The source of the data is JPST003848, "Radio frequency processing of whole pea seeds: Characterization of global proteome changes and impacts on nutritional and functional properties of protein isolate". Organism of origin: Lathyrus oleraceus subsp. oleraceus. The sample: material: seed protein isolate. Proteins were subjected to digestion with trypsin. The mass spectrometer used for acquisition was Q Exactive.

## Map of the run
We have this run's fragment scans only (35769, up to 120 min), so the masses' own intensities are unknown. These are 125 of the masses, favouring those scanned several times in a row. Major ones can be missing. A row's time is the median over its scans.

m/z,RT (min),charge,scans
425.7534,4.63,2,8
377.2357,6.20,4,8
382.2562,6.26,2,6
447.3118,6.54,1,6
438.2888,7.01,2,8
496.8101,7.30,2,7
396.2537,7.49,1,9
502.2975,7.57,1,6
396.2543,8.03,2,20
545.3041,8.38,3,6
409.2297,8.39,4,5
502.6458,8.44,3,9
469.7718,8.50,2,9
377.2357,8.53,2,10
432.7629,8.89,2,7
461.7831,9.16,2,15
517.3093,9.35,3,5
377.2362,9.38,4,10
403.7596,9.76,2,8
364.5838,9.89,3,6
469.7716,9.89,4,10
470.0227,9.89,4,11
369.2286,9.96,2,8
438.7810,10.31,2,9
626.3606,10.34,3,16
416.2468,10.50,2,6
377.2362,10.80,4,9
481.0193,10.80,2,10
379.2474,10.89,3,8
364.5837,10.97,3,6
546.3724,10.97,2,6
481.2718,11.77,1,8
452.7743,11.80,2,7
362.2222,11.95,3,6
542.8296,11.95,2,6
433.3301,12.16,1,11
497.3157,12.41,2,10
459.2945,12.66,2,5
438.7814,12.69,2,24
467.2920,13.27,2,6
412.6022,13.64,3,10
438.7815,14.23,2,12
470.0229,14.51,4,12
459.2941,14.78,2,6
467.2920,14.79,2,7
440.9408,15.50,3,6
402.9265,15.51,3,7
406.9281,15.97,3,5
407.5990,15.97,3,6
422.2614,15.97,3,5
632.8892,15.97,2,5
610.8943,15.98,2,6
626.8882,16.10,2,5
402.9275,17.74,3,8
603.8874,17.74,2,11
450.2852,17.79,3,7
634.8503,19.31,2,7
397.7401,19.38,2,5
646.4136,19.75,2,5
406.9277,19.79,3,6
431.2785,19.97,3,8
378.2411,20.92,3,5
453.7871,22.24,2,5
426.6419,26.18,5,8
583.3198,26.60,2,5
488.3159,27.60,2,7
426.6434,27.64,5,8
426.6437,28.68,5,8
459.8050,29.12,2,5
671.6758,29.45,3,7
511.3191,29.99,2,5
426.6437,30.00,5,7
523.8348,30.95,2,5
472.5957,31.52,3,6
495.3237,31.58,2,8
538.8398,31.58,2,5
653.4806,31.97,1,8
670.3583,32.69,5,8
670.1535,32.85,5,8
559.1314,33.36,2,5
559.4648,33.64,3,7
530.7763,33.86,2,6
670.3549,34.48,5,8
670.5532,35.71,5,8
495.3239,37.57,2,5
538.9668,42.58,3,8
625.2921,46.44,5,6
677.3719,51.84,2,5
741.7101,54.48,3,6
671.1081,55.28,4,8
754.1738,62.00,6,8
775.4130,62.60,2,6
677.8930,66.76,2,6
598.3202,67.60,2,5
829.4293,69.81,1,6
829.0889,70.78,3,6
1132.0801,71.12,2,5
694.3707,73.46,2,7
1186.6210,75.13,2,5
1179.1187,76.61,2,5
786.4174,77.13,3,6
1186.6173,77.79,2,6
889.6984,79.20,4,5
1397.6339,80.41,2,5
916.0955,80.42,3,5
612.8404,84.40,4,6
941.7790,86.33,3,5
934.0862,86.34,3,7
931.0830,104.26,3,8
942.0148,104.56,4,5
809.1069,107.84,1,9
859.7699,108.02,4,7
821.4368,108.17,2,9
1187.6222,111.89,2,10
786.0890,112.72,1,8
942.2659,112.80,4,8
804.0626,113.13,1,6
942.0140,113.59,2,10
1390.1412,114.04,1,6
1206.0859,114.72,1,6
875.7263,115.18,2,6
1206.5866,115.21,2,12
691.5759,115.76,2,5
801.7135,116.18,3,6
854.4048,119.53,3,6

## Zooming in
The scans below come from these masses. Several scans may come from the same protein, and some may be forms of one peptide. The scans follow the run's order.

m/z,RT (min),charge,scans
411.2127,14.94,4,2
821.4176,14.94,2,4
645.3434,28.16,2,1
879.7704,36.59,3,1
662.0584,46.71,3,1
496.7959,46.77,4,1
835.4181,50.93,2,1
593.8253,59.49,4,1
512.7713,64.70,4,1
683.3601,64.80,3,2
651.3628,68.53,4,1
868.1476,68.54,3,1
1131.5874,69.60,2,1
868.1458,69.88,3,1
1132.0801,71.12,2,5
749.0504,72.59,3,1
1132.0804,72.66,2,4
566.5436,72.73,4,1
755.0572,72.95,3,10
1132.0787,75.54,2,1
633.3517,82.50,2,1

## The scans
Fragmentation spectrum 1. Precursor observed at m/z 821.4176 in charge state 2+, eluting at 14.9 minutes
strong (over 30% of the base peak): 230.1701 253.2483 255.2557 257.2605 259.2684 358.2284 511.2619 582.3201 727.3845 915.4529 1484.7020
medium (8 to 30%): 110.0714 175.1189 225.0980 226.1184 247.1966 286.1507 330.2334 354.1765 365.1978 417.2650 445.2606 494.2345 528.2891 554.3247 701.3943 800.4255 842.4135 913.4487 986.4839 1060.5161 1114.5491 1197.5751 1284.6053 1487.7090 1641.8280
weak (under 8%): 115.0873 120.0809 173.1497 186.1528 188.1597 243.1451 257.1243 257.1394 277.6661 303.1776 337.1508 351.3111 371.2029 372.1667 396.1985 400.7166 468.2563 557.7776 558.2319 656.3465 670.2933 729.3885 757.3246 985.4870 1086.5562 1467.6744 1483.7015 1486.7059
What each peak is: 110.07 (imm. H), 120.08 (imm. F), 175.12 (y1), 225.10 (internal SH), 226.12 (internal QP), 230.17 (tag ion), 257.12 (internal QQ), 286.15 (y2-NH3), 303.18 (y2), 330.23 (a1), 354.18 (internal QPQ), 358.23 (b1), 372.17 (internal SHF), 417.27 (a2), 445.26 (b2), 511.26 (y4-NH3), 528.29 (y4), 554.32 (a3), 557.78 (b8++), 582.32 (b3), 656.35 (y5), 701.39 (a4), 727.38 (y6), 729.39 (b4), 800.43 (b5), 842.41 (y7), 913.45 (y8), 915.45 (b6), 986.48 (b7), 1060.52 (y9), 1086.56 (a8), 1114.55 (b8), 1197.58 (y10), 1284.61 (y11), 1641.83 (p)
First choice: (tmt)-QSHFADAQPQQR, probability 0.99

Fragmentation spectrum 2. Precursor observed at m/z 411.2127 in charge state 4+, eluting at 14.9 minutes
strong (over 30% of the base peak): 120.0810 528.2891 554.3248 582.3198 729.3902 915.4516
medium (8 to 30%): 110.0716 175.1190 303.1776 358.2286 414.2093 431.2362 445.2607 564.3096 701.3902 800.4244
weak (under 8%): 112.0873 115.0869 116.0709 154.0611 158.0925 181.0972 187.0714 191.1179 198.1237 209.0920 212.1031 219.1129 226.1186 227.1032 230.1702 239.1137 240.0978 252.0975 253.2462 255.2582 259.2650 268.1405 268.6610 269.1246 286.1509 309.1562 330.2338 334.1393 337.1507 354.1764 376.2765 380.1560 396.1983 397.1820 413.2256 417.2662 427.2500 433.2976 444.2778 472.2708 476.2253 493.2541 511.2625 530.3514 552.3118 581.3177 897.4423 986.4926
The same neutral mass as scan 1, at another charge and at about the same time. Recurring here: that scan's b3, b4, b5, b6, b7, y1, y2 and y4.
What each peak is: 110.07 (imm. H), 112.09 (imm. R-NH3), 120.08 (imm. F), 158.09 (y1-NH3), 175.12 (y1), 187.07 (internal AD), 191.12 (internal FA-CO), 198.12 (internal QP-CO), 219.11 (internal FA), 226.12 (internal QP), 230.17 (tag ion), 286.15 (y2-NH3), 303.18 (y2), 330.23 (a1), 334.14 (internal FAD), 354.18 (internal QPQ), 358.23 (b1), 413.23 (y3-H2O), 414.21 (y3-NH3), 417.27 (a2), 427.25 (b2-H2O), 431.24 (y3), 445.26 (b2), 511.26 (y4-NH3), 528.29 (y4), 554.32 (a3), 564.31 (b3-H2O), 582.32 (b3), 701.39 (a4), 729.39 (b4), 800.42 (b5), 897.44 (b6-H2O), 915.45 (b6), 986.49 (b7)
First choice: (tmt)-QSHFADAQPQQR, probability 0.99

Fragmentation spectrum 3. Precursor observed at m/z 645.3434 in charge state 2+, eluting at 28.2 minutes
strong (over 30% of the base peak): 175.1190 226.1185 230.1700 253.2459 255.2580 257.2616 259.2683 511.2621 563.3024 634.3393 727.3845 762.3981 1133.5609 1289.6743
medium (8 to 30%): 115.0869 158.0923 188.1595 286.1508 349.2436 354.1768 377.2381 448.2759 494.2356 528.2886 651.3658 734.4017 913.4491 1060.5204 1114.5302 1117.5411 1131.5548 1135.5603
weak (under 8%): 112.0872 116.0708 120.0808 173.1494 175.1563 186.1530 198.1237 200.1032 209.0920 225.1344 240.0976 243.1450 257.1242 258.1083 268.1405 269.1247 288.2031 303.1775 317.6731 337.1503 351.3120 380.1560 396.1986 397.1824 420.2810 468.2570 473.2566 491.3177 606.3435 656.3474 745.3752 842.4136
Relative to scan 1, the neutral mass is about 352.15 Da lighter. Shared peaks include scan 1's y1, y2, y4, y5, y6, y7 and y8. Moved by the same mass: that scan's b4 to 377.24 (b1 here), b5 to 448.28 (b2 here), b6 to 563.30 (b3 here), b7 to 634.34 (b4 here), b8 to 762.40 (b5 here).
What each peak is: 112.09 (imm. R-NH3), 120.08 (imm. F), 158.09 (y1-NH3), 175.12 (y1), 230.17 (tag ion), 258.11 (internal ADA), 286.15 (y2-NH3), 303.18 (y2), 349.24 (a1), 354.18 (internal QPQ), 377.24 (b1), 420.28 (a2), 448.28 (b2), 511.26 (y4-NH3), 528.29 (y4), 563.30 (b3), 606.34 (a4), 634.34 (b4), 656.35 (y5), 727.38 (y6), 734.40 (a5), 745.38 (b5-NH3), 762.40 (b5), 842.41 (y7), 913.45 (y8), 1289.67 (p)
First choice: (tmt)-FADAQPQQR, probability 0.99

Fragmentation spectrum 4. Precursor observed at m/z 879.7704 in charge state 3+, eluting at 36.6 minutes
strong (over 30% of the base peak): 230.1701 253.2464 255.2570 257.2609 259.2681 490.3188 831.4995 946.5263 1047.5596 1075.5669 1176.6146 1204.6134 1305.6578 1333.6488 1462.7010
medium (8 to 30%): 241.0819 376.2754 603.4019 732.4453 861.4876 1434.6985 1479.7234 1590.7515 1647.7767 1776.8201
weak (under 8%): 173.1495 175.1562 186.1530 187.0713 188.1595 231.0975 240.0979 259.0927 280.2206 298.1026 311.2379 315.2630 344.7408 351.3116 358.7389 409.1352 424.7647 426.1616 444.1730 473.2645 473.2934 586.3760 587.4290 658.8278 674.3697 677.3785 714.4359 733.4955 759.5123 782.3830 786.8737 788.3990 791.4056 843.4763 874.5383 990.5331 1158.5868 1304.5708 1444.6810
What each peak is: 187.07 (internal GE), 230.17 (tag ion), 231.10 (internal EE-CO), 241.08 (internal EE-H2O), 259.09 (internal EE), 358.74 (b2++), 376.28 (y1), 444.17 (internal EEQG), 473.29 (y2-NH3), 490.32 (y2), 586.38 (y3-NH3), 587.43 (b1), 603.40 (y3), 714.44 (y4-H2O), 732.45 (y4), 786.87 (b9-H2O++), 831.50 (b3), 843.48 (y5-H2O), 861.49 (y5), 946.53 (b4), 990.53 (y6), 1047.56 (y7), 1075.57 (b5), 1158.59 (y8-NH3), 1176.61 (a6), 1204.61 (b6), 1305.66 (a7), 1333.65 (b7), 1434.70 (a8), 1444.68 (b8-H2O), 1462.70 (b8), 1590.75 (b9), 1647.78 (b10), 1776.82 (b11)
First choice: (tmt)-K(tmt)EDDEEEEQGEEEINK(tmt), probability 0.99

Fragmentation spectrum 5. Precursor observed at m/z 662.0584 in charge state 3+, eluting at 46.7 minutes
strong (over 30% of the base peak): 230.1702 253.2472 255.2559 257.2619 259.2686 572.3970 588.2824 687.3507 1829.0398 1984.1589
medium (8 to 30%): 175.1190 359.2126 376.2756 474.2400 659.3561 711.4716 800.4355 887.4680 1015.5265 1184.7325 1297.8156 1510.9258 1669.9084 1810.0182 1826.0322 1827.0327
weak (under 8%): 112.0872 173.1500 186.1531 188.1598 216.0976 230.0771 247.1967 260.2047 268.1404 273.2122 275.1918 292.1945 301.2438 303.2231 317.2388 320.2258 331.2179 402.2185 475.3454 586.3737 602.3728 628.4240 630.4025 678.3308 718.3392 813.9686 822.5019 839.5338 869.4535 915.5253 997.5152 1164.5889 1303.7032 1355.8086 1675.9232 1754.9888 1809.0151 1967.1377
What each peak is: 112.09 (imm. R-NH3), 230.17 (tag ion), 331.22 (a1), 359.21 (b1), 376.28 (y1), 474.24 (b2), 475.35 (y2), 572.40 (y3), 588.28 (b3), 659.36 (a4), 687.35 (b4), 711.47 (y4-NH3), 800.44 (b5), 839.53 (y5-NH3), 869.45 (b6-H2O), 887.47 (b6), 997.52 (b7-H2O), 1015.53 (b7), 1184.73 (y8), 1297.82 (y9), 1510.93 (y11), 1984.16 (p)
First choice: (tmt)-EDNVISQIQRPVK(tmt), probability 0.99

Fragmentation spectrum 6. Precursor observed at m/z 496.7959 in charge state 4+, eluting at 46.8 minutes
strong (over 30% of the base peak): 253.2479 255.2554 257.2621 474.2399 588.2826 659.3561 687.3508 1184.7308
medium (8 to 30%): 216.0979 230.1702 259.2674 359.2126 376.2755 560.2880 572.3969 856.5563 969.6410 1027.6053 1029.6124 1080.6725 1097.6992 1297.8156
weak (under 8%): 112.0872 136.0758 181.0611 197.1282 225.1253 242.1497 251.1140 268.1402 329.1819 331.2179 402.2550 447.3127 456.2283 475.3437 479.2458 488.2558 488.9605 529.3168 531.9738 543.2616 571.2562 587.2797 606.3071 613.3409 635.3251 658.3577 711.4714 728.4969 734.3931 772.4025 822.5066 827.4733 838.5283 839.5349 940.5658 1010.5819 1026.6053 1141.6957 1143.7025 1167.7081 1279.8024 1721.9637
Same neutral mass as scan 5, at another charge and at about the same time. The peaks in common include that scan's b2, b3, b4, y1, y2, y3, y8 and y9.
What each peak is: 112.09 (imm. R-NH3), 197.13 (internal PV), 216.10 (internal SQ), 230.17 (tag ion), 242.15 (internal QI), 329.18 (internal ISQ), 331.22 (a1), 359.21 (b1), 376.28 (y1), 456.23 (b2-H2O), 474.24 (b2), 475.34 (y2), 560.29 (a3), 571.26 (b3-NH3), 572.40 (y3), 588.28 (b3), 659.36 (a4), 687.35 (b4), 711.47 (y4-NH3), 728.50 (y4), 839.53 (y5-NH3), 856.56 (y5), 969.64 (y6), 1080.67 (y7-NH3), 1097.70 (y7), 1167.71 (y8-NH3), 1184.73 (y8), 1279.80 (y9-H2O), 1297.82 (y9)
First choice: (tmt)-EDNVISQIQRPVK(tmt), probability 0.99

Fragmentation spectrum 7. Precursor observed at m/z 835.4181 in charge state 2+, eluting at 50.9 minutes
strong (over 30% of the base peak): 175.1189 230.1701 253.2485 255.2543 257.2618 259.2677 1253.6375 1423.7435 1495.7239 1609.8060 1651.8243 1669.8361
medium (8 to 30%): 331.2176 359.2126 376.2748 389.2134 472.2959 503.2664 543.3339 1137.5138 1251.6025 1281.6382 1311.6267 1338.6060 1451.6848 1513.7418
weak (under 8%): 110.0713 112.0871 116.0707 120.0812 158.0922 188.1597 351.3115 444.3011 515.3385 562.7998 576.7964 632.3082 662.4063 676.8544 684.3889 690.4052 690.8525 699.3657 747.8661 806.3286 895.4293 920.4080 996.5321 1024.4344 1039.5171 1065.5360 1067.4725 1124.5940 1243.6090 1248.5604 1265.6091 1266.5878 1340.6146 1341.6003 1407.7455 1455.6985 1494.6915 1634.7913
What each peak is: 112.09 (imm. R-NH3), 120.08 (imm. F), 158.09 (y1-NH3), 175.12 (y1), 230.17 (tag ion), 331.22 (a1), 359.21 (b1), 389.21 (y3), 444.30 (a2), 472.30 (b2), 515.34 (a3), 543.33 (b3), 662.41 (a4), 690.41 (b4), 1253.64 (a10), 1281.64 (b10), 1311.63 (y12), 1495.72 (b12), 1669.84 (p)
First choice: (tmt)-ELAFPGSAQEVDR and a sodium ion in place of a proton (+21.982 Da), position not fixed by the fragments, probability 0.90

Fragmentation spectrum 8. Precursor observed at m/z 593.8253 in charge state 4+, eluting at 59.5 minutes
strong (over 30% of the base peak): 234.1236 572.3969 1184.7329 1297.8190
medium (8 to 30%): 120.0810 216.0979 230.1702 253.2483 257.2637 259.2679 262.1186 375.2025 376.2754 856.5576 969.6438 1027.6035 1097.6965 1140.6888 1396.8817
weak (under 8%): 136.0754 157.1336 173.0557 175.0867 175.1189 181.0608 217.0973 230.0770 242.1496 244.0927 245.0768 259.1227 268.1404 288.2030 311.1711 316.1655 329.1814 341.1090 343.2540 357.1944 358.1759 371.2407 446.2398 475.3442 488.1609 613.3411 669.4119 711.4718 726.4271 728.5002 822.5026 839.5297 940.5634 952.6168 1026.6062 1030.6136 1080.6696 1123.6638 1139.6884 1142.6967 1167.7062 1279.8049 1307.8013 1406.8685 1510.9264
Relative to scan 6, this peptide measures about 388.12 Da heavier. Shared peaks include that scan's y2, y3, y4, y5, y6, y7, y8 and y9.
What each peak is: 120.08 (imm. F), 173.06 (internal GD), 216.10 (internal SQ), 230.08 (internal DN), 230.17 (tag ion), 234.12 (a2), 242.15 (internal QI), 244.09 (internal AGD), 245.08 (internal DE), 262.12 (b2), 311.17 (internal ISQ-H2O), 329.18 (internal ISQ), 357.19 (b3-H2O), 358.18 (b3-NH3), 375.20 (b3), 376.28 (y1), 446.24 (b4), 475.34 (y2), 572.40 (y3), 711.47 (y4-NH3), 728.50 (y4), 839.53 (y5-NH3), 856.56 (y5), 952.62 (y6-NH3), 969.64 (y6), 1080.67 (y7-NH3), 1097.70 (y7), 1167.71 (y8-NH3), 1184.73 (y8), 1279.80 (y9-H2O), 1297.82 (y9), 1396.88 (y10), 1510.93 (y11)
First choice: NFLAGDEDNVISQIQRPVK(tmt), probability 0.99

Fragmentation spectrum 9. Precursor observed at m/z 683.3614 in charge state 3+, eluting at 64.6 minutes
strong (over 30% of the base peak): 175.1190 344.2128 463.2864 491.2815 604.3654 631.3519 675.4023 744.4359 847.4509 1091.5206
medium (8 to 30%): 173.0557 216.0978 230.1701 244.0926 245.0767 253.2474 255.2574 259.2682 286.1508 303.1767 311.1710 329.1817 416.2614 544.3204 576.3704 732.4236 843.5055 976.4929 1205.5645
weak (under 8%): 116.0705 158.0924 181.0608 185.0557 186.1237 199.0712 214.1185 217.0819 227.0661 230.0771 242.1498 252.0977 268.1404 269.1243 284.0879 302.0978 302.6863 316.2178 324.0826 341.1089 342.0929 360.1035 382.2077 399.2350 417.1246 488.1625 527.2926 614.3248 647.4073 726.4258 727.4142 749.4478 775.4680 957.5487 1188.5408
What each peak is: 158.09 (y1-NH3), 173.06 (internal GD), 175.12 (y1), 186.12 (internal NV-CO), 214.12 (internal NV), 216.10 (internal SQ), 217.08 (internal DE-CO), 227.07 (internal DE-H2O), 230.08 (internal DN), 230.17 (tag ion), 242.15 (internal QI), 244.09 (internal AGD), 245.08 (internal DE), 284.09 (internal GDE-H2O), 286.15 (y2-NH3), 302.10 (internal GDE), 303.18 (y2), 311.17 (internal ISQ-H2O), 316.22 (a1), 329.18 (internal ISQ), 342.09 (internal DED-H2O), 344.21 (b1), 360.10 (internal DED), 399.24 (y3-NH3), 416.26 (y3), 417.12 (internal GDED), 463.29 (a2), 491.28 (b2), 527.29 (y4-NH3), 544.32 (y4), 576.37 (a3), 604.37 (b3), 614.32 (y5-NH3), 631.35 (y5), 647.41 (a4), 675.40 (b4), 726.43 (y6-H2O), 727.41 (y6-NH3), 732.42 (b5), 744.44 (y6), 843.51 (y7), 847.45 (b6), 957.55 (y8), 976.49 (b7), 1091.52 (b8), 1188.54 (b9-NH3), 1205.56 (b9)
First choice: (tmt)-NFLAGDEDNVISQIQR, probability 0.99

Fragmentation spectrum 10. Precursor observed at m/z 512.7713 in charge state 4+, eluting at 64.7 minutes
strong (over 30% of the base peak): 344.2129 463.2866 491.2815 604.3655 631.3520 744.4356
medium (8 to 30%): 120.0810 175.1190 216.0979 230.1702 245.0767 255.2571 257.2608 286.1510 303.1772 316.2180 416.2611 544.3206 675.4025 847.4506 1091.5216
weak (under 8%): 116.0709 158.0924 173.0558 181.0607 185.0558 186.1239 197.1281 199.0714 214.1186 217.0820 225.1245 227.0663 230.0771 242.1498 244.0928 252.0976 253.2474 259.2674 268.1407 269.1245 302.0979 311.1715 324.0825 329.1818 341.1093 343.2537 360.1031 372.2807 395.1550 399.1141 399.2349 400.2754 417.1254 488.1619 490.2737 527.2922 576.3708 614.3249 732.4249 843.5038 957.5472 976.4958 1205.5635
Same neutral mass as scan 9, at another charge and at about the same time. Shared peaks include scan 9's y1, y2, y3, y4, y5, y6, y7 and y8.
What each peak is: 120.08 (imm. F), 158.09 (y1-NH3), 173.06 (internal GD), 175.12 (y1), 186.12 (internal NV-CO), 214.12 (internal NV), 216.10 (internal SQ), 217.08 (internal DE-CO), 227.07 (internal DE-H2O), 230.08 (internal DN), 230.17 (tag ion), 242.15 (internal QI), 244.09 (internal AGD), 245.08 (internal DE), 286.15 (y2-NH3), 302.10 (internal GDE), 303.18 (y2), 311.17 (internal ISQ-H2O), 316.22 (a1), 329.18 (internal ISQ), 344.21 (b1), 360.10 (internal DED), 399.23 (y3-NH3), 416.26 (y3), 417.13 (internal GDED), 463.29 (a2), 491.28 (b2), 527.29 (y4-NH3), 544.32 (y4), 576.37 (a3), 604.37 (b3), 614.32 (y5-NH3), 631.35 (y5), 675.40 (b4), 732.42 (b5), 744.44 (y6), 843.50 (y7), 847.45 (b6), 957.55 (y8), 976.50 (b7), 1091.52 (b8), 1205.56 (b9)
First choice: (tmt)-NFLAGDEDNVISQIQR, probability 0.99

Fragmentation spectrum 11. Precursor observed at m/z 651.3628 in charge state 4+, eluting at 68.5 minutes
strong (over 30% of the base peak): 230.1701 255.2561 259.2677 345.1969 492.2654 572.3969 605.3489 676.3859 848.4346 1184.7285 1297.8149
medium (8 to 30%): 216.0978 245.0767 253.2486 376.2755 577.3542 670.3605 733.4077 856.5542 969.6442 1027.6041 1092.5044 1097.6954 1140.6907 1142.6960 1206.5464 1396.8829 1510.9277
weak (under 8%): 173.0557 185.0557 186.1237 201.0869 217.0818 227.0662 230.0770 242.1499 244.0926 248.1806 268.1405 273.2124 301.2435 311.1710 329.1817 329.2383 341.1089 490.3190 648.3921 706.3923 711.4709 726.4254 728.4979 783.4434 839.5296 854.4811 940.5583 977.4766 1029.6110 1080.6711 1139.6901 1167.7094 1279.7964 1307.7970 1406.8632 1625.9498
Against scan 8, this peptide measures about 230.15 Da heavier. Recurring here: scan 8's y4, y5, y6, y7, y8, y9, y10 and y11. Shifted by that mass: that scan's b2 to 492.27, b3 to 605.35, b4 to 676.39.
What each peak is: 173.06 (internal GD), 216.10 (internal SQ), 217.08 (internal DE-CO), 227.07 (internal DE-H2O), 230.08 (internal DN), 230.17 (tag ion), 242.15 (internal QI), 244.09 (internal AGD), 245.08 (internal DE), 311.17 (internal ISQ-H2O), 329.18 (internal ISQ), 345.20 (b1), 376.28 (y1), 492.27 (b2), 572.40 (y3), 577.35 (a3), 605.35 (b3), 648.39 (a4), 676.39 (b4), 711.47 (y4-NH3), 728.50 (y4), 733.41 (b5), 839.53 (y5-NH3), 848.43 (b6), 856.55 (y5), 969.64 (y6), 977.48 (b7), 1080.67 (y7-NH3), 1092.50 (b8), 1097.70 (y7), 1167.71 (y8-NH3), 1184.73 (y8), 1206.55 (b9), 1279.80 (y9-H2O), 1297.81 (y9), 1396.88 (y10), 1510.93 (y11), 1625.95 (y12)
First choice: (tmt)-N(deam)FLAGDEDNVISQIQRPVK(tmt), probability 0.99

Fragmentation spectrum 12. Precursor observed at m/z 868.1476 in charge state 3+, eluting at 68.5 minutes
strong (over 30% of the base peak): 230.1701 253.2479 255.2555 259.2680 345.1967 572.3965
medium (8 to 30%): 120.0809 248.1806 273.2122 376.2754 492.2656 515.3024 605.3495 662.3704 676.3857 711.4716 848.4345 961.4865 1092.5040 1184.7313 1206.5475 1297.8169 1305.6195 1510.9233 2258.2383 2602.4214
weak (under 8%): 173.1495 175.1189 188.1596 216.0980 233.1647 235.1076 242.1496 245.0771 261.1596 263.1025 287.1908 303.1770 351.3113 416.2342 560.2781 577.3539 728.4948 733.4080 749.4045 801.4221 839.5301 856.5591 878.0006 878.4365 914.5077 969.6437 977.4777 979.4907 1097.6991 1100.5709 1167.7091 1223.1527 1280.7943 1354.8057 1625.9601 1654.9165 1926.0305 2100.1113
The same neutral mass as scan 11, in a different charge state and at about the same time. Shared peaks include scan 11's y4, y5, y6, y7, y8, y9, y11 and y12.
What each peak is: 120.08 (imm. F), 216.10 (internal SQ), 230.17 (tag ion), 233.16 (internal FL-CO), 242.15 (internal QI), 245.08 (internal DE), 261.16 (internal FL), 345.20 (b1), 376.28 (y1), 492.27 (b2), 572.40 (y3), 577.35 (a3), 605.35 (b3), 676.39 (b4), 711.47 (y4-NH3), 728.49 (y4), 733.41 (b5), 839.53 (y5-NH3), 848.43 (b6), 856.56 (y5), 878.00 (y13++), 969.64 (y6), 977.48 (b7), 1092.50 (b8), 1097.70 (y7), 1167.71 (y8-NH3), 1184.73 (y8), 1206.55 (b9), 1280.79 (y9-NH3), 1297.82 (y9), 1305.62 (b10), 1510.92 (y11), 1625.96 (y12), 2258.24 (y18), 2602.42 (p)
First choice: (tmt)-N(deam)FLAGDEDNVISQIQRPVK(tmt), probability 0.99

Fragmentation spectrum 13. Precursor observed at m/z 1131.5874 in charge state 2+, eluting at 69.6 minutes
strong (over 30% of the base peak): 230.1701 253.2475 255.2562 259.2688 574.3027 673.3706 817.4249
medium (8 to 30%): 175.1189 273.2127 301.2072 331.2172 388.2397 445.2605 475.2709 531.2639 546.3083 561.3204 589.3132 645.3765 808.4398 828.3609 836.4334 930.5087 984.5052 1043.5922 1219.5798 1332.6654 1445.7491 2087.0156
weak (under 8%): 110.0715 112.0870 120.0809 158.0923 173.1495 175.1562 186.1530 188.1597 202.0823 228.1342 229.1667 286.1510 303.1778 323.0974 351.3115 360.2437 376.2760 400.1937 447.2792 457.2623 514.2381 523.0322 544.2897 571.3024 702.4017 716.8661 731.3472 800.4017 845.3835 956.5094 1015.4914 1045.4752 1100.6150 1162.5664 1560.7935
What each peak is: 112.09 (imm. R-NH3), 120.08 (imm. F), 158.09 (y1-NH3), 175.12 (y1), 202.08 (internal SN), 228.13 (internal NL), 230.17 (tag ion), 273.21 (a1), 286.15 (y2-NH3), 301.21 (b1), 303.18 (y2), 360.24 (a2), 388.24 (b2), 400.19 (y3-NH3), 447.28 (a3), 457.26 (b3-H2O), 475.27 (b3), 514.24 (y4-NH3), 531.26 (y4), 561.32 (a4), 571.30 (b4-H2O), 589.31 (b4), 702.40 (b5), 731.35 (y6), 800.40 (b6-NH3), 817.42 (b6), 828.36 (y7-NH3), 845.38 (y7), 930.51 (b7), 1015.49 (y9), 1043.59 (b8), 1100.62 (b9), 1162.57 (y10), 1219.58 (y11), 1332.67 (y12), 1445.75 (y13)
First choice: (tmt)-ASSNLDLLGFGINAENNQR, probability 0.99

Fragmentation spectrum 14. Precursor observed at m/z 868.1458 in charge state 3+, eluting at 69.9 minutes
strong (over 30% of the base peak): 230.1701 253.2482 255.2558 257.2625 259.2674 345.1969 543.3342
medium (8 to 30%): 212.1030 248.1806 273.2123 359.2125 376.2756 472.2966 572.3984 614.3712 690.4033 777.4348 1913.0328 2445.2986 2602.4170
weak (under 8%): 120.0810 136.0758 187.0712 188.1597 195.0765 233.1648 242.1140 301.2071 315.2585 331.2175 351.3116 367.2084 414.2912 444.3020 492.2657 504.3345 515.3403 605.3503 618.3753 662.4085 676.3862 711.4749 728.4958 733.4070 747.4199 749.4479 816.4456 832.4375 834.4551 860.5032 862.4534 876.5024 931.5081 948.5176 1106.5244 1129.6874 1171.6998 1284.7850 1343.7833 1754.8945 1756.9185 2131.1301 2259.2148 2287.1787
Relative to scan 7, this peptide measures about 932.59 Da heavier. Recurring here: scan 7's b1, b2, b3 and b4.
What each peak is: 120.08 (imm. F), 230.17 (tag ion), 242.11 (internal PGS), 331.22 (a1), 359.21 (b1), 376.28 (y1), 444.30 (a2), 472.30 (b2), 504.33 (y2), 515.34 (a3), 543.33 (b3), 618.38 (y3), 662.41 (a4), 690.40 (b4), 747.42 (y4), 860.50 (y5), 931.51 (b7), 1129.69 (y7), 1343.78 (y9), 1913.03 (y15), 2131.13 (y17), 2602.42 (p)
First choice: (tmt)-ELAFPGSAQEVDRILENQK(tmt), probability 0.99

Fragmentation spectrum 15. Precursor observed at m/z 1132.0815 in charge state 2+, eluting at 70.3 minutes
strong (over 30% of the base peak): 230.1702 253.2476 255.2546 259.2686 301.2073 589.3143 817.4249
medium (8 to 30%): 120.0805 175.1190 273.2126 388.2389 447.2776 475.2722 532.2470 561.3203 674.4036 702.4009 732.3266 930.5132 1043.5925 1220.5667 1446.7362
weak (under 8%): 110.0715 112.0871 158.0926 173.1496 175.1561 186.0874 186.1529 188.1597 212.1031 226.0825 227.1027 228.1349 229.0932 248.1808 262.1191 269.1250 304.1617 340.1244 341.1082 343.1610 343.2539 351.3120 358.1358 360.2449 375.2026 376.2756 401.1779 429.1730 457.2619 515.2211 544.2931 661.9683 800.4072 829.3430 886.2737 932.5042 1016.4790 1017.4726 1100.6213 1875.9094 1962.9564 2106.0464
Compared with scan 13, this peptide measures about 0.99 Da heavier. Shared peaks include that scan's b3, b4, b5, b6, b7, b8, b9 and y1. Shifted by that mass: scan 13's y2 to 304.16, y4 to 532.25, y6 to 732.33, y9 to 1016.48, y11 to 1220.57.
What each peak is: 112.09 (imm. R-NH3), 120.08 (imm. F), 158.09 (y1-NH3), 175.12 (y1), 186.09 (internal NA), 228.13 (internal NL), 229.09 (internal NN), 230.17 (tag ion), 262.12 (internal GFG), 273.21 (a1), 301.21 (b1), 304.16 (y2), 340.12 (internal ENN-H2O), 343.16 (internal NLD), 358.14 (internal ENN), 360.24 (a2), 375.20 (internal LGFG), 388.24 (b2), 401.18 (y3-NH3), 429.17 (internal NAEN), 447.28 (a3), 457.26 (b3-H2O), 475.27 (b3), 515.22 (y4-NH3), 532.25 (y4), 561.32 (a4), 589.31 (b4), 674.40 (a5), 702.40 (b5), 732.33 (y6), 817.42 (b6), 829.34 (y7-NH3), 930.51 (b7), 1016.48 (y9), 1043.59 (b8), 1100.62 (b9), 1220.57 (y11), 1446.74 (y13), 1875.91 (y17), 1962.96 (y18)
First choice: (tmt)-ASSNLDLLGFGINAENNQ(deam)R, probability 0.98

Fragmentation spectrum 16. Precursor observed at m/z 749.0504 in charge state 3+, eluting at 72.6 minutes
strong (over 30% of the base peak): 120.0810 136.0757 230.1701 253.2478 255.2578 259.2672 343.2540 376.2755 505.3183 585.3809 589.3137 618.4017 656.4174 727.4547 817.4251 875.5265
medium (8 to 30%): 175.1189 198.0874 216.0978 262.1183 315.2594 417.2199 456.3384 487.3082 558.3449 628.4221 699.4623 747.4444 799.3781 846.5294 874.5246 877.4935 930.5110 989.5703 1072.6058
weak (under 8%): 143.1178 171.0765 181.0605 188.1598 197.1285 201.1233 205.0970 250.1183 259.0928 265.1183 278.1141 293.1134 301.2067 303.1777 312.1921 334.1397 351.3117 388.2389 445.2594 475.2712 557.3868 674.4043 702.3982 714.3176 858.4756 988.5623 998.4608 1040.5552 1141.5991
Compared with scan 13, the neutral mass is about 17.03 Da lighter. The peaks in common include scan 13's b2, b3, b4, b5, b6, b7, y1 and y2. Moved by the same mass: that scan's y6 to 714.32, y9 to 998.46.
What each peak is: 120.08 (imm. F), 175.12 (y1), 230.17 (tag ion), 262.12 (internal GFG), 301.21 (b1), 303.18 (y2), 388.24 (b2), 417.22 (y3), 475.27 (b3), 589.31 (b4), 674.40 (a5), 702.40 (b5), 714.32 (y6), 817.43 (b6), 930.51 (b7), 998.46 (y9)
First choice: (tmt)-ASSNLDLLGFGINAEN(-nh3)NQR, probability 0.50; else (tmt)-ASSNLDLLGFGIN(-nh3)AENNQR, probability 0.15
Too few site-determining ions to place the modification firmly.

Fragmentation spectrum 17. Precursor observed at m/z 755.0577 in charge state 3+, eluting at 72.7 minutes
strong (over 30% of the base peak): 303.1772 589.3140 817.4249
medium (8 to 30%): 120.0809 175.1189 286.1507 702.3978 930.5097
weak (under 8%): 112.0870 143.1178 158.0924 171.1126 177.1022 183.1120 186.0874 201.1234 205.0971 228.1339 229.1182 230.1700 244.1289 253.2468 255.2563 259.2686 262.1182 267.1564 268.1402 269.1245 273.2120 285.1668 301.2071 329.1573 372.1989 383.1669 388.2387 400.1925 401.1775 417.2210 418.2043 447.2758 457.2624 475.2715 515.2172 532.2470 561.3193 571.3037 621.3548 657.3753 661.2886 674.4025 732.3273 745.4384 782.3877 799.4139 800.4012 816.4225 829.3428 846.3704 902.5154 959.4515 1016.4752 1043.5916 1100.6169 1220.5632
The same neutral mass as scan 15, at another charge, but 2 min later. A modification may sit on another residue here, which would move the fragments between the two sites. Shared peaks include scan 15's b7, b8, b9, y1, y4, y6, y9 and y11.
What each peak is: 112.09 (imm. R-NH3), 120.08 (imm. F), 143.12 (internal LG-CO), 158.09 (y1-NH3), 171.11 (internal LG), 175.12 (y1), 177.10 (internal GF-CO), 186.09 (internal NA), 201.12 (internal LD-CO), 205.10 (internal GF), 228.13 (internal NL), 229.12 (internal LD), 230.17 (tag ion), 262.12 (internal GFG), 273.21 (a1), 285.17 (y2-H2O), 286.15 (y2-NH3), 301.21 (b1), 303.18 (y2), 388.24 (b2), 400.19 (y3-H2O), 401.18 (y3-NH3), 418.20 (y3), 447.28 (a3), 457.26 (b3-H2O), 475.27 (b3), 515.22 (y4-NH3), 532.25 (y4), 561.32 (a4), 571.30 (b4-H2O), 589.31 (b4), 661.29 (y5), 674.40 (a5), 702.40 (b5), 732.33 (y6), 799.41 (b6-H2O), 800.40 (b6-NH3), 817.42 (b6), 829.34 (y7-NH3), 846.37 (y7), 902.52 (a7), 930.51 (b7), 959.45 (y8), 1016.48 (y9), 1043.59 (b8), 1100.62 (b9), 1220.56 (y11)
First choice: (tmt)-ASSNLDLLGFGINAENN(deam)QR, probability 0.99

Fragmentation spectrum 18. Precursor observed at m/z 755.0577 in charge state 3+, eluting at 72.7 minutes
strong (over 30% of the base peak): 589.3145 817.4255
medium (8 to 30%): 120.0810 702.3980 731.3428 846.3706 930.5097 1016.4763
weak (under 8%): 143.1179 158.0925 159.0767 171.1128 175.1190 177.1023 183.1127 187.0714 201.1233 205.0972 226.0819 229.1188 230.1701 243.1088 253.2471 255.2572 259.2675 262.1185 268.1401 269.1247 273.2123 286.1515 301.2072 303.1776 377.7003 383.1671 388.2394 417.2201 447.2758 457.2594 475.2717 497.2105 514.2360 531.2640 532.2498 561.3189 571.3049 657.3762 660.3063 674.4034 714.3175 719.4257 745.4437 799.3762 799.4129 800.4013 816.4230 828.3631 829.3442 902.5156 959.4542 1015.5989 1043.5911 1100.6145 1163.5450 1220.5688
The same precursor as scan 17 and at about the same time. A modification may sit on another residue here, which would move the fragments between the two sites. Recurring here: scan 17's b8, b9, y1, y2, y7, y8, y9 and y11.
What each peak is: 120.08 (imm. F), 143.12 (internal LG-CO), 158.09 (y1-NH3), 159.08 (internal N(deam)A-CO), 171.11 (internal LG), 175.12 (y1), 177.10 (internal GF-CO), 187.07 (internal N(deam)A), 201.12 (internal LD-CO), 205.10 (internal GF), 229.12 (internal LD), 230.17 (tag ion), 243.11 (internal NQ), 262.12 (internal GFG), 273.21 (a1), 286.15 (y2-NH3), 301.21 (b1), 303.18 (y2), 388.24 (b2), 417.22 (y3), 447.28 (a3), 457.26 (b3-H2O), 475.27 (b3), 514.24 (y4-NH3), 531.26 (y4), 561.32 (a4), 571.30 (b4-H2O), 589.31 (b4), 660.31 (y5), 674.40 (a5), 702.40 (b5), 714.32 (y6-NH3), 731.34 (y6), 799.41 (b6-H2O), 800.40 (b6-NH3), 817.43 (b6), 828.36 (y7-H2O), 829.34 (y7-NH3), 846.37 (y7), 902.52 (a7), 930.51 (b7), 959.45 (y8), 1015.60 (a8), 1016.48 (y9), 1043.59 (b8), 1100.61 (b9), 1163.55 (y10), 1220.57 (y11)
First choice: (tmt)-ASSNLDLLGFGIN(deam)AENNQR, probability 0.99

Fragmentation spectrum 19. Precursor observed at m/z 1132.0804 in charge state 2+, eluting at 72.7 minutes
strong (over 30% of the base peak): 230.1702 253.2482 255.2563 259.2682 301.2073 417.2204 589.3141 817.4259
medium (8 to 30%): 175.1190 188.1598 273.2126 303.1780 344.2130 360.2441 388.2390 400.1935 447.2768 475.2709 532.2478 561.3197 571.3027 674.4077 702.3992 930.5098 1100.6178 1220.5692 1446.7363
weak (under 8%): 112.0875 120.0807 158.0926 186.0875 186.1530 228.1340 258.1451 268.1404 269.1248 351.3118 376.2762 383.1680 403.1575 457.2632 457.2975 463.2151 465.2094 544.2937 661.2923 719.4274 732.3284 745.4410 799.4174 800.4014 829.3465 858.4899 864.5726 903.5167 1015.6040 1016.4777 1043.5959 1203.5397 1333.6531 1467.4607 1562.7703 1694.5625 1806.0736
The same precursor as scan 15, but 2 min later. A modification may sit on another residue here, which would move the fragments between the two sites. Recurring here: that scan's b8, b9, y1, y4, y6, y9, y11 and y13.
What each peak is: 112.09 (imm. R-NH3), 120.08 (imm. F), 158.09 (y1-NH3), 175.12 (y1), 186.09 (internal NA), 228.13 (internal NL), 230.17 (tag ion), 273.21 (a1), 301.21 (b1), 303.18 (y2), 360.24 (a2), 388.24 (b2), 400.19 (y3-NH3), 417.22 (y3), 447.28 (a3), 457.26 (b3-H2O), 475.27 (b3), 532.25 (y4), 561.32 (a4), 571.30 (b4-H2O), 589.31 (b4), 661.29 (y5), 674.41 (a5), 702.40 (b5), 732.33 (y6), 799.42 (b6-H2O), 800.40 (b6-NH3), 817.43 (b6), 829.35 (y7-NH3), 930.51 (b7), 1015.60 (a8), 1016.48 (y9), 1043.60 (b8), 1100.62 (b9), 1203.54 (y11-NH3), 1220.57 (y11), 1333.65 (y12), 1446.74 (y13)
First choice: (tmt)-ASSNLDLLGFGINAEN(deam)NQR, probability 0.99

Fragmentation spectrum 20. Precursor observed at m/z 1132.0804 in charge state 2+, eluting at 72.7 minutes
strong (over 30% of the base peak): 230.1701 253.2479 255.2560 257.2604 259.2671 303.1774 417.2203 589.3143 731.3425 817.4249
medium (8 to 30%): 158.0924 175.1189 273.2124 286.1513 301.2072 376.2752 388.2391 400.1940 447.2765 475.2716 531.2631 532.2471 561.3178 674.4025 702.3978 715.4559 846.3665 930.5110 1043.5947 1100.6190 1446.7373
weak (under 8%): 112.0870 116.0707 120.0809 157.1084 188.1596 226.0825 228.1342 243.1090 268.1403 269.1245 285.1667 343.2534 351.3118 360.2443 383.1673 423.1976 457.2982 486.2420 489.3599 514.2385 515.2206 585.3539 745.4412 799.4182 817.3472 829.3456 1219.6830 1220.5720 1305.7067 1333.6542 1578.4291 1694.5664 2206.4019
Same precursor as scan 19 and at about the same time. A modification may sit on another residue here, which would move the fragments between the two sites. Recurring here: that scan's b8, b9, y1, y2, y3, y11, y12 and y13.
What each peak is: 112.09 (imm. R-NH3), 120.08 (imm. F), 157.11 (y1-H2O), 158.09 (y1-NH3), 175.12 (y1), 228.13 (internal NL), 230.17 (tag ion), 243.11 (internal NQ), 273.21 (a1), 285.17 (y2-H2O), 286.15 (y2-NH3), 301.21 (b1), 303.18 (y2), 360.24 (a2), 388.24 (b2), 400.19 (y3-NH3), 417.22 (y3), 447.28 (a3), 475.27 (b3), 514.24 (y4-NH3), 531.26 (y4), 561.32 (a4), 589.31 (b4), 674.40 (a5), 702.40 (b5), 731.34 (y6), 799.42 (b6-H2O), 817.42 (b6), 829.35 (y7-NH3), 846.37 (y7), 930.51 (b7), 1043.59 (b8), 1100.62 (b9), 1220.57 (y11), 1333.65 (y12), 1446.74 (y13)
First choice: (tmt)-ASSNLDLLGFGIN(deam)AENNQR, probability 0.70; else (tmt)-ASSNLDLLGFGINAEN(deam)NQR, probability 0.20; else (tmt)-ASSNLDLLGFGINAENN(deam)QR, probability 0.05
Too few site-determining ions to place the modification firmly.

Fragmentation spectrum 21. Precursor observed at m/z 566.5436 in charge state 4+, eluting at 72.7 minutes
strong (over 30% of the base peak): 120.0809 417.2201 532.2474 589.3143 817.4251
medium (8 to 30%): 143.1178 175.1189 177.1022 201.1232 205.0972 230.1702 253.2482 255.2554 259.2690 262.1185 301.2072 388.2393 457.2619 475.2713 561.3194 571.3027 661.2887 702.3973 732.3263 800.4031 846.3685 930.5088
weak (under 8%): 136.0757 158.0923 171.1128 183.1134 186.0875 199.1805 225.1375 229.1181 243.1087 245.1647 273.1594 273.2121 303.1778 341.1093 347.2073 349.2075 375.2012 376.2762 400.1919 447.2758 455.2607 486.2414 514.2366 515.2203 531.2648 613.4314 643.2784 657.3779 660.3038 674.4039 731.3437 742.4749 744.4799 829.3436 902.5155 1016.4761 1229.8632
Same neutral mass as scan 19, at another charge and at about the same time. Recurring here: that scan's b7, y1, y2, y3, y4, y5, y6 and y9.
What each peak is: 120.08 (imm. F), 143.12 (internal LG-CO), 158.09 (y1-NH3), 171.11 (internal LG), 175.12 (y1), 177.10 (internal GF-CO), 186.09 (internal NA), 201.12 (internal LD-CO), 205.10 (internal GF), 229.12 (internal LD), 230.17 (tag ion), 243.11 (internal NQ), 262.12 (internal GFG), 273.21 (a1), 301.21 (b1), 303.18 (y2), 375.20 (internal LGFG), 388.24 (b2), 400.19 (y3-NH3), 417.22 (y3), 447.28 (a3), 457.26 (b3-H2O), 475.27 (b3), 514.24 (y4-H2O), 515.22 (y4-NH3), 532.25 (y4), 561.32 (a4), 571.30 (b4-H2O), 589.31 (b4), 643.28 (y5-H2O), 661.29 (y5), 674.40 (a5), 702.40 (b5), 732.33 (y6), 800.40 (b6-NH3), 817.43 (b6), 829.34 (y7-NH3), 846.37 (y7), 902.52 (a7), 930.51 (b7), 1016.48 (y9)
First choice: (tmt)-ASSNLDLLGFGINAEN(deam)NQR, probability 0.99

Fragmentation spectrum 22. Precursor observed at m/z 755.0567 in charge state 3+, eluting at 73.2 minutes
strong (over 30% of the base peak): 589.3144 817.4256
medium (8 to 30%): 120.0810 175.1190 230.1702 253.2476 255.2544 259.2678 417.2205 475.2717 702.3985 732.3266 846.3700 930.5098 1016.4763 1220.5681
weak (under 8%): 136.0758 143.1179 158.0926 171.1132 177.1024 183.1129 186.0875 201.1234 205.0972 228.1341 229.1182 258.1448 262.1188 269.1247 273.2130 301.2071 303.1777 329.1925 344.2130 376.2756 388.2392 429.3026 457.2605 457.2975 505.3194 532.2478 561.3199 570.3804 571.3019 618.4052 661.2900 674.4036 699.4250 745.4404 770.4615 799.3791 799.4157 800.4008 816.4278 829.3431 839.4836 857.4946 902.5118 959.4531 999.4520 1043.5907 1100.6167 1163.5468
Same neutral mass as scan 15, at another charge, but 3 min later. A modification may sit on another residue here, which would move the fragments between the two sites. The peaks in common include that scan's b7, b8, b9, y1, y4, y6, y9 and y11.
What each peak is: 120.08 (imm. F), 143.12 (internal LG-CO), 158.09 (y1-NH3), 171.11 (internal LG), 175.12 (y1), 177.10 (internal GF-CO), 186.09 (internal NA), 201.12 (internal LD-CO), 205.10 (internal GF), 228.13 (internal NL), 229.12 (internal LD), 230.17 (tag ion), 262.12 (internal GFG), 273.21 (a1), 301.21 (b1), 303.18 (y2), 388.24 (b2), 417.22 (y3), 457.26 (b3-H2O), 475.27 (b3), 532.25 (y4), 561.32 (a4), 571.30 (b4-H2O), 589.31 (b4), 661.29 (y5), 674.40 (a5), 702.40 (b5), 732.33 (y6), 799.42 (b6-H2O), 800.40 (b6-NH3), 817.43 (b6), 829.34 (y7-NH3), 846.37 (y7), 902.51 (a7), 930.51 (b7), 959.45 (y8), 999.45 (y9-NH3), 1016.48 (y9), 1043.59 (b8), 1100.62 (b9), 1163.55 (y10), 1220.57 (y11)
First choice: (tmt)-ASSNLDLLGFGINAEN(deam)NQR, probability 0.98

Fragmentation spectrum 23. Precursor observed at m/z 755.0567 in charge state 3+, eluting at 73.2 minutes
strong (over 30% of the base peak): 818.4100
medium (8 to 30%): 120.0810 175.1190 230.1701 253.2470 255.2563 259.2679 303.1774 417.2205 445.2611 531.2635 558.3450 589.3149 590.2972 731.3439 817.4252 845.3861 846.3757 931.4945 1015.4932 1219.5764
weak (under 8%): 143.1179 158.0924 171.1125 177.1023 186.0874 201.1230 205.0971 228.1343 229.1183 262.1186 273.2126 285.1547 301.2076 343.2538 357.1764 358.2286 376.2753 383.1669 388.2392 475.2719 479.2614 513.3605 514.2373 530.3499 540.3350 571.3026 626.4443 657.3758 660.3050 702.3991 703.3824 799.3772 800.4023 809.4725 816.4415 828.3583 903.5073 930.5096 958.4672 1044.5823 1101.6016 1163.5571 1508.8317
Same precursor as scan 22 and at about the same time. A modification may sit on another residue here, which would move the fragments between the two sites. Recurring here: that scan's b1, b2, b3, y1, y2 and y3.
What each peak is: 120.08 (imm. F), 143.12 (internal LG-CO), 158.09 (y1-NH3), 171.11 (internal LG), 175.12 (y1), 177.10 (internal GF-CO), 186.09 (internal NA), 201.12 (internal N(deam)L-CO), 205.10 (internal GF), 228.13 (internal IN), 229.12 (internal N(deam)L), 230.17 (tag ion), 262.12 (internal GFG), 273.21 (a1), 285.15 (internal GIN), 301.21 (b1), 303.18 (y2), 388.24 (b2), 417.22 (y3), 475.27 (b3), 514.24 (y4-NH3), 531.26 (y4), 590.30 (b4), 660.31 (y5), 703.38 (b5), 731.34 (y6), 800.40 (b6-H2O), 818.41 (b6), 828.36 (y7-NH3), 845.39 (y7), 931.49 (b7), 958.47 (y8), 1015.49 (y9), 1044.58 (b8), 1101.60 (b9), 1219.58 (y11)
First choice: (tmt)-ASSN(deam)LDLLGFGINAENNQR, probability 0.70

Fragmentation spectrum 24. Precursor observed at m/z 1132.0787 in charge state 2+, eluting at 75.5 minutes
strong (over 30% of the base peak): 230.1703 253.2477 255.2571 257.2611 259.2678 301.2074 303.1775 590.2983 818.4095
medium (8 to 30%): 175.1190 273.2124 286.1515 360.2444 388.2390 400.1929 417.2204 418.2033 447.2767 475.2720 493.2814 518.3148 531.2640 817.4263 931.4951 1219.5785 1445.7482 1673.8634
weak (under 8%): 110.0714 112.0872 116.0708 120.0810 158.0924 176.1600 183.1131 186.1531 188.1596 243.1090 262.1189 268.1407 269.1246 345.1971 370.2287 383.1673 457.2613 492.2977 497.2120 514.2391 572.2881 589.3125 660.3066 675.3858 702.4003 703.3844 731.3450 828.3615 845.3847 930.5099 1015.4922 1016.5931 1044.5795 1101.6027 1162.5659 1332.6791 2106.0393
Same neutral mass as scan 21, in a different charge state, but 3 min later. A modification may sit on another residue here, which would move the fragments between the two sites. The peaks in common include that scan's b1, b2, b3, y1, y2 and y3.
What each peak is: 112.09 (imm. R-NH3), 120.08 (imm. F), 158.09 (y1-NH3), 175.12 (y1), 230.17 (tag ion), 243.11 (internal NQ), 262.12 (internal GFG), 273.21 (a1), 286.15 (y2-NH3), 301.21 (b1), 303.18 (y2), 360.24 (a2), 370.23 (b2-H2O), 388.24 (b2), 400.19 (y3-NH3), 417.22 (y3), 447.28 (a3), 457.26 (b3-H2O), 475.27 (b3), 514.24 (y4-NH3), 531.26 (y4), 572.29 (b4-H2O), 590.30 (b4), 660.31 (y5), 675.39 (a5), 703.38 (b5), 731.35 (y6), 818.41 (b6), 828.36 (y7-NH3), 845.38 (y7), 931.50 (b7), 1015.49 (y9), 1044.58 (b8), 1101.60 (b9), 1162.57 (y10), 1219.58 (y11), 1445.75 (y13), 1673.86 (y15)
First choice: (tmt)-ASSN(deam)LDLLGFGINAENNQR, probability 0.99

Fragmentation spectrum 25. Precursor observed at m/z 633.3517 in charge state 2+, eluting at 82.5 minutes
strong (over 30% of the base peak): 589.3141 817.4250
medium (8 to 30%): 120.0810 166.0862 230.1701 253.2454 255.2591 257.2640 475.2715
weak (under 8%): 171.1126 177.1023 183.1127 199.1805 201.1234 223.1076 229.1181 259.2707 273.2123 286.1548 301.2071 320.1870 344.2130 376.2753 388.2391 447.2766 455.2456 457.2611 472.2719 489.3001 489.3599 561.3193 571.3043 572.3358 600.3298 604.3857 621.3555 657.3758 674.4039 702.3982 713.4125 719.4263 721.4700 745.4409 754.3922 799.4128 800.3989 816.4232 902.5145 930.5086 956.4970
Compared with scan 13, this peptide measures about 996.47 Da lighter. Recurring here: scan 13's b1, b2, b3, b4, b5, b6 and b7. Moved by the same mass: that scan's y11 to 223.11 (y2 here).
What each peak is: 120.08 (imm. F), 166.09 (y1), 171.11 (internal LG), 201.12 (internal LD-CO), 223.11 (y2), 229.12 (internal LD), 230.17 (tag ion), 273.21 (a1), 301.21 (b1), 388.24 (b2), 447.28 (a3), 457.26 (b3-H2O), 475.27 (b3), 561.32 (a4), 571.30 (b4-H2O), 589.31 (b4), 674.40 (a5), 702.40 (b5), 799.41 (b6-H2O), 800.40 (b6-NH3), 817.43 (b6), 902.51 (a7), 930.51 (b7)
First choice: (tmt)-ASSNLDLLGF, probability 0.99

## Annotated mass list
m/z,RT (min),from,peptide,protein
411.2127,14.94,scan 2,(tmt)-QSHFADAQPQQR,Vicilin (P13918)
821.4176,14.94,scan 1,(tmt)-QSHFADAQPQQR,Vicilin (P13918)
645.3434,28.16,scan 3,(tmt)-FADAQPQQR,Vicilin (P13918)
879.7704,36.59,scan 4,(tmt)-K(tmt)EDDEEEEQGEEEINK(tmt),Vicilin (P13918)
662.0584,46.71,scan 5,(tmt)-EDNVISQIQRPVK(tmt),Vicilin (P13918)
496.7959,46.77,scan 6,(tmt)-EDNVISQIQRPVK(tmt),Vicilin (P13918)
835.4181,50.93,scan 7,"(tmt)-ELAFPGSAQEVDR plus a sodium ion in place of a proton (+21.982 Da), site not determined",Vicilin (P13918)
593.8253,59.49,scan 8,NFLAGDEDNVISQIQRPVK(tmt),Vicilin (P13918)
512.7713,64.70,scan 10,(tmt)-NFLAGDEDNVISQIQR,Vicilin (P13918)
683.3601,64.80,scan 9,(tmt)-NFLAGDEDNVISQIQR,Vicilin (P13918)
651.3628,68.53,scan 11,(tmt)-N(deam)FLAGDEDNVISQIQRPVK(tmt),Vicilin (P13918)
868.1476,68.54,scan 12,(tmt)-N(deam)FLAGDEDNVISQIQRPVK(tmt),Vicilin (P13918)
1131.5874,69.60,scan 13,(tmt)-ASSNLDLLGFGINAENNQR,Vicilin (P13918)
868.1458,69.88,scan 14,(tmt)-ELAFPGSAQEVDRILENQK(tmt),Vicilin (P13918)
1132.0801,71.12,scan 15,(tmt)-ASSNLDLLGFGINAENNQ(deam)R,Vicilin (P13918)
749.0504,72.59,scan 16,(tmt)-ASSNLDLLGFGINAEN(-nh3)NQR (uncertain),"Vicilin (P13918), if the peptide is right"
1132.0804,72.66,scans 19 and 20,(tmt)-ASSNLDLLGFGINAEN(deam)NQR,Vicilin (P13918)
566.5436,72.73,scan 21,(tmt)-ASSNLDLLGFGINAEN(deam)NQR,Vicilin (P13918)
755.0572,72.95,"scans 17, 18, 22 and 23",(tmt)-ASSNLDLLGFGIN(deam)AENNQR,Vicilin (P13918)
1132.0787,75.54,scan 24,(tmt)-ASSN(deam)LDLLGFGINAENNQR,Vicilin (P13918)
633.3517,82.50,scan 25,(tmt)-ASSNLDLLGF,Vicilin (P13918)

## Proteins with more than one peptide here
- Scans 1, 2, 3, 4, 5, 6, 7, 8, 9, 10, 11, 12, 13, 14, 15, 17, 18, 19, 20, 21, 22, 24 and 25: 10 peptides of Vicilin (P13918). These scans cover residues 335-350 and 377-445 of its 459 residues. Scans 16 and 23 may belong here too.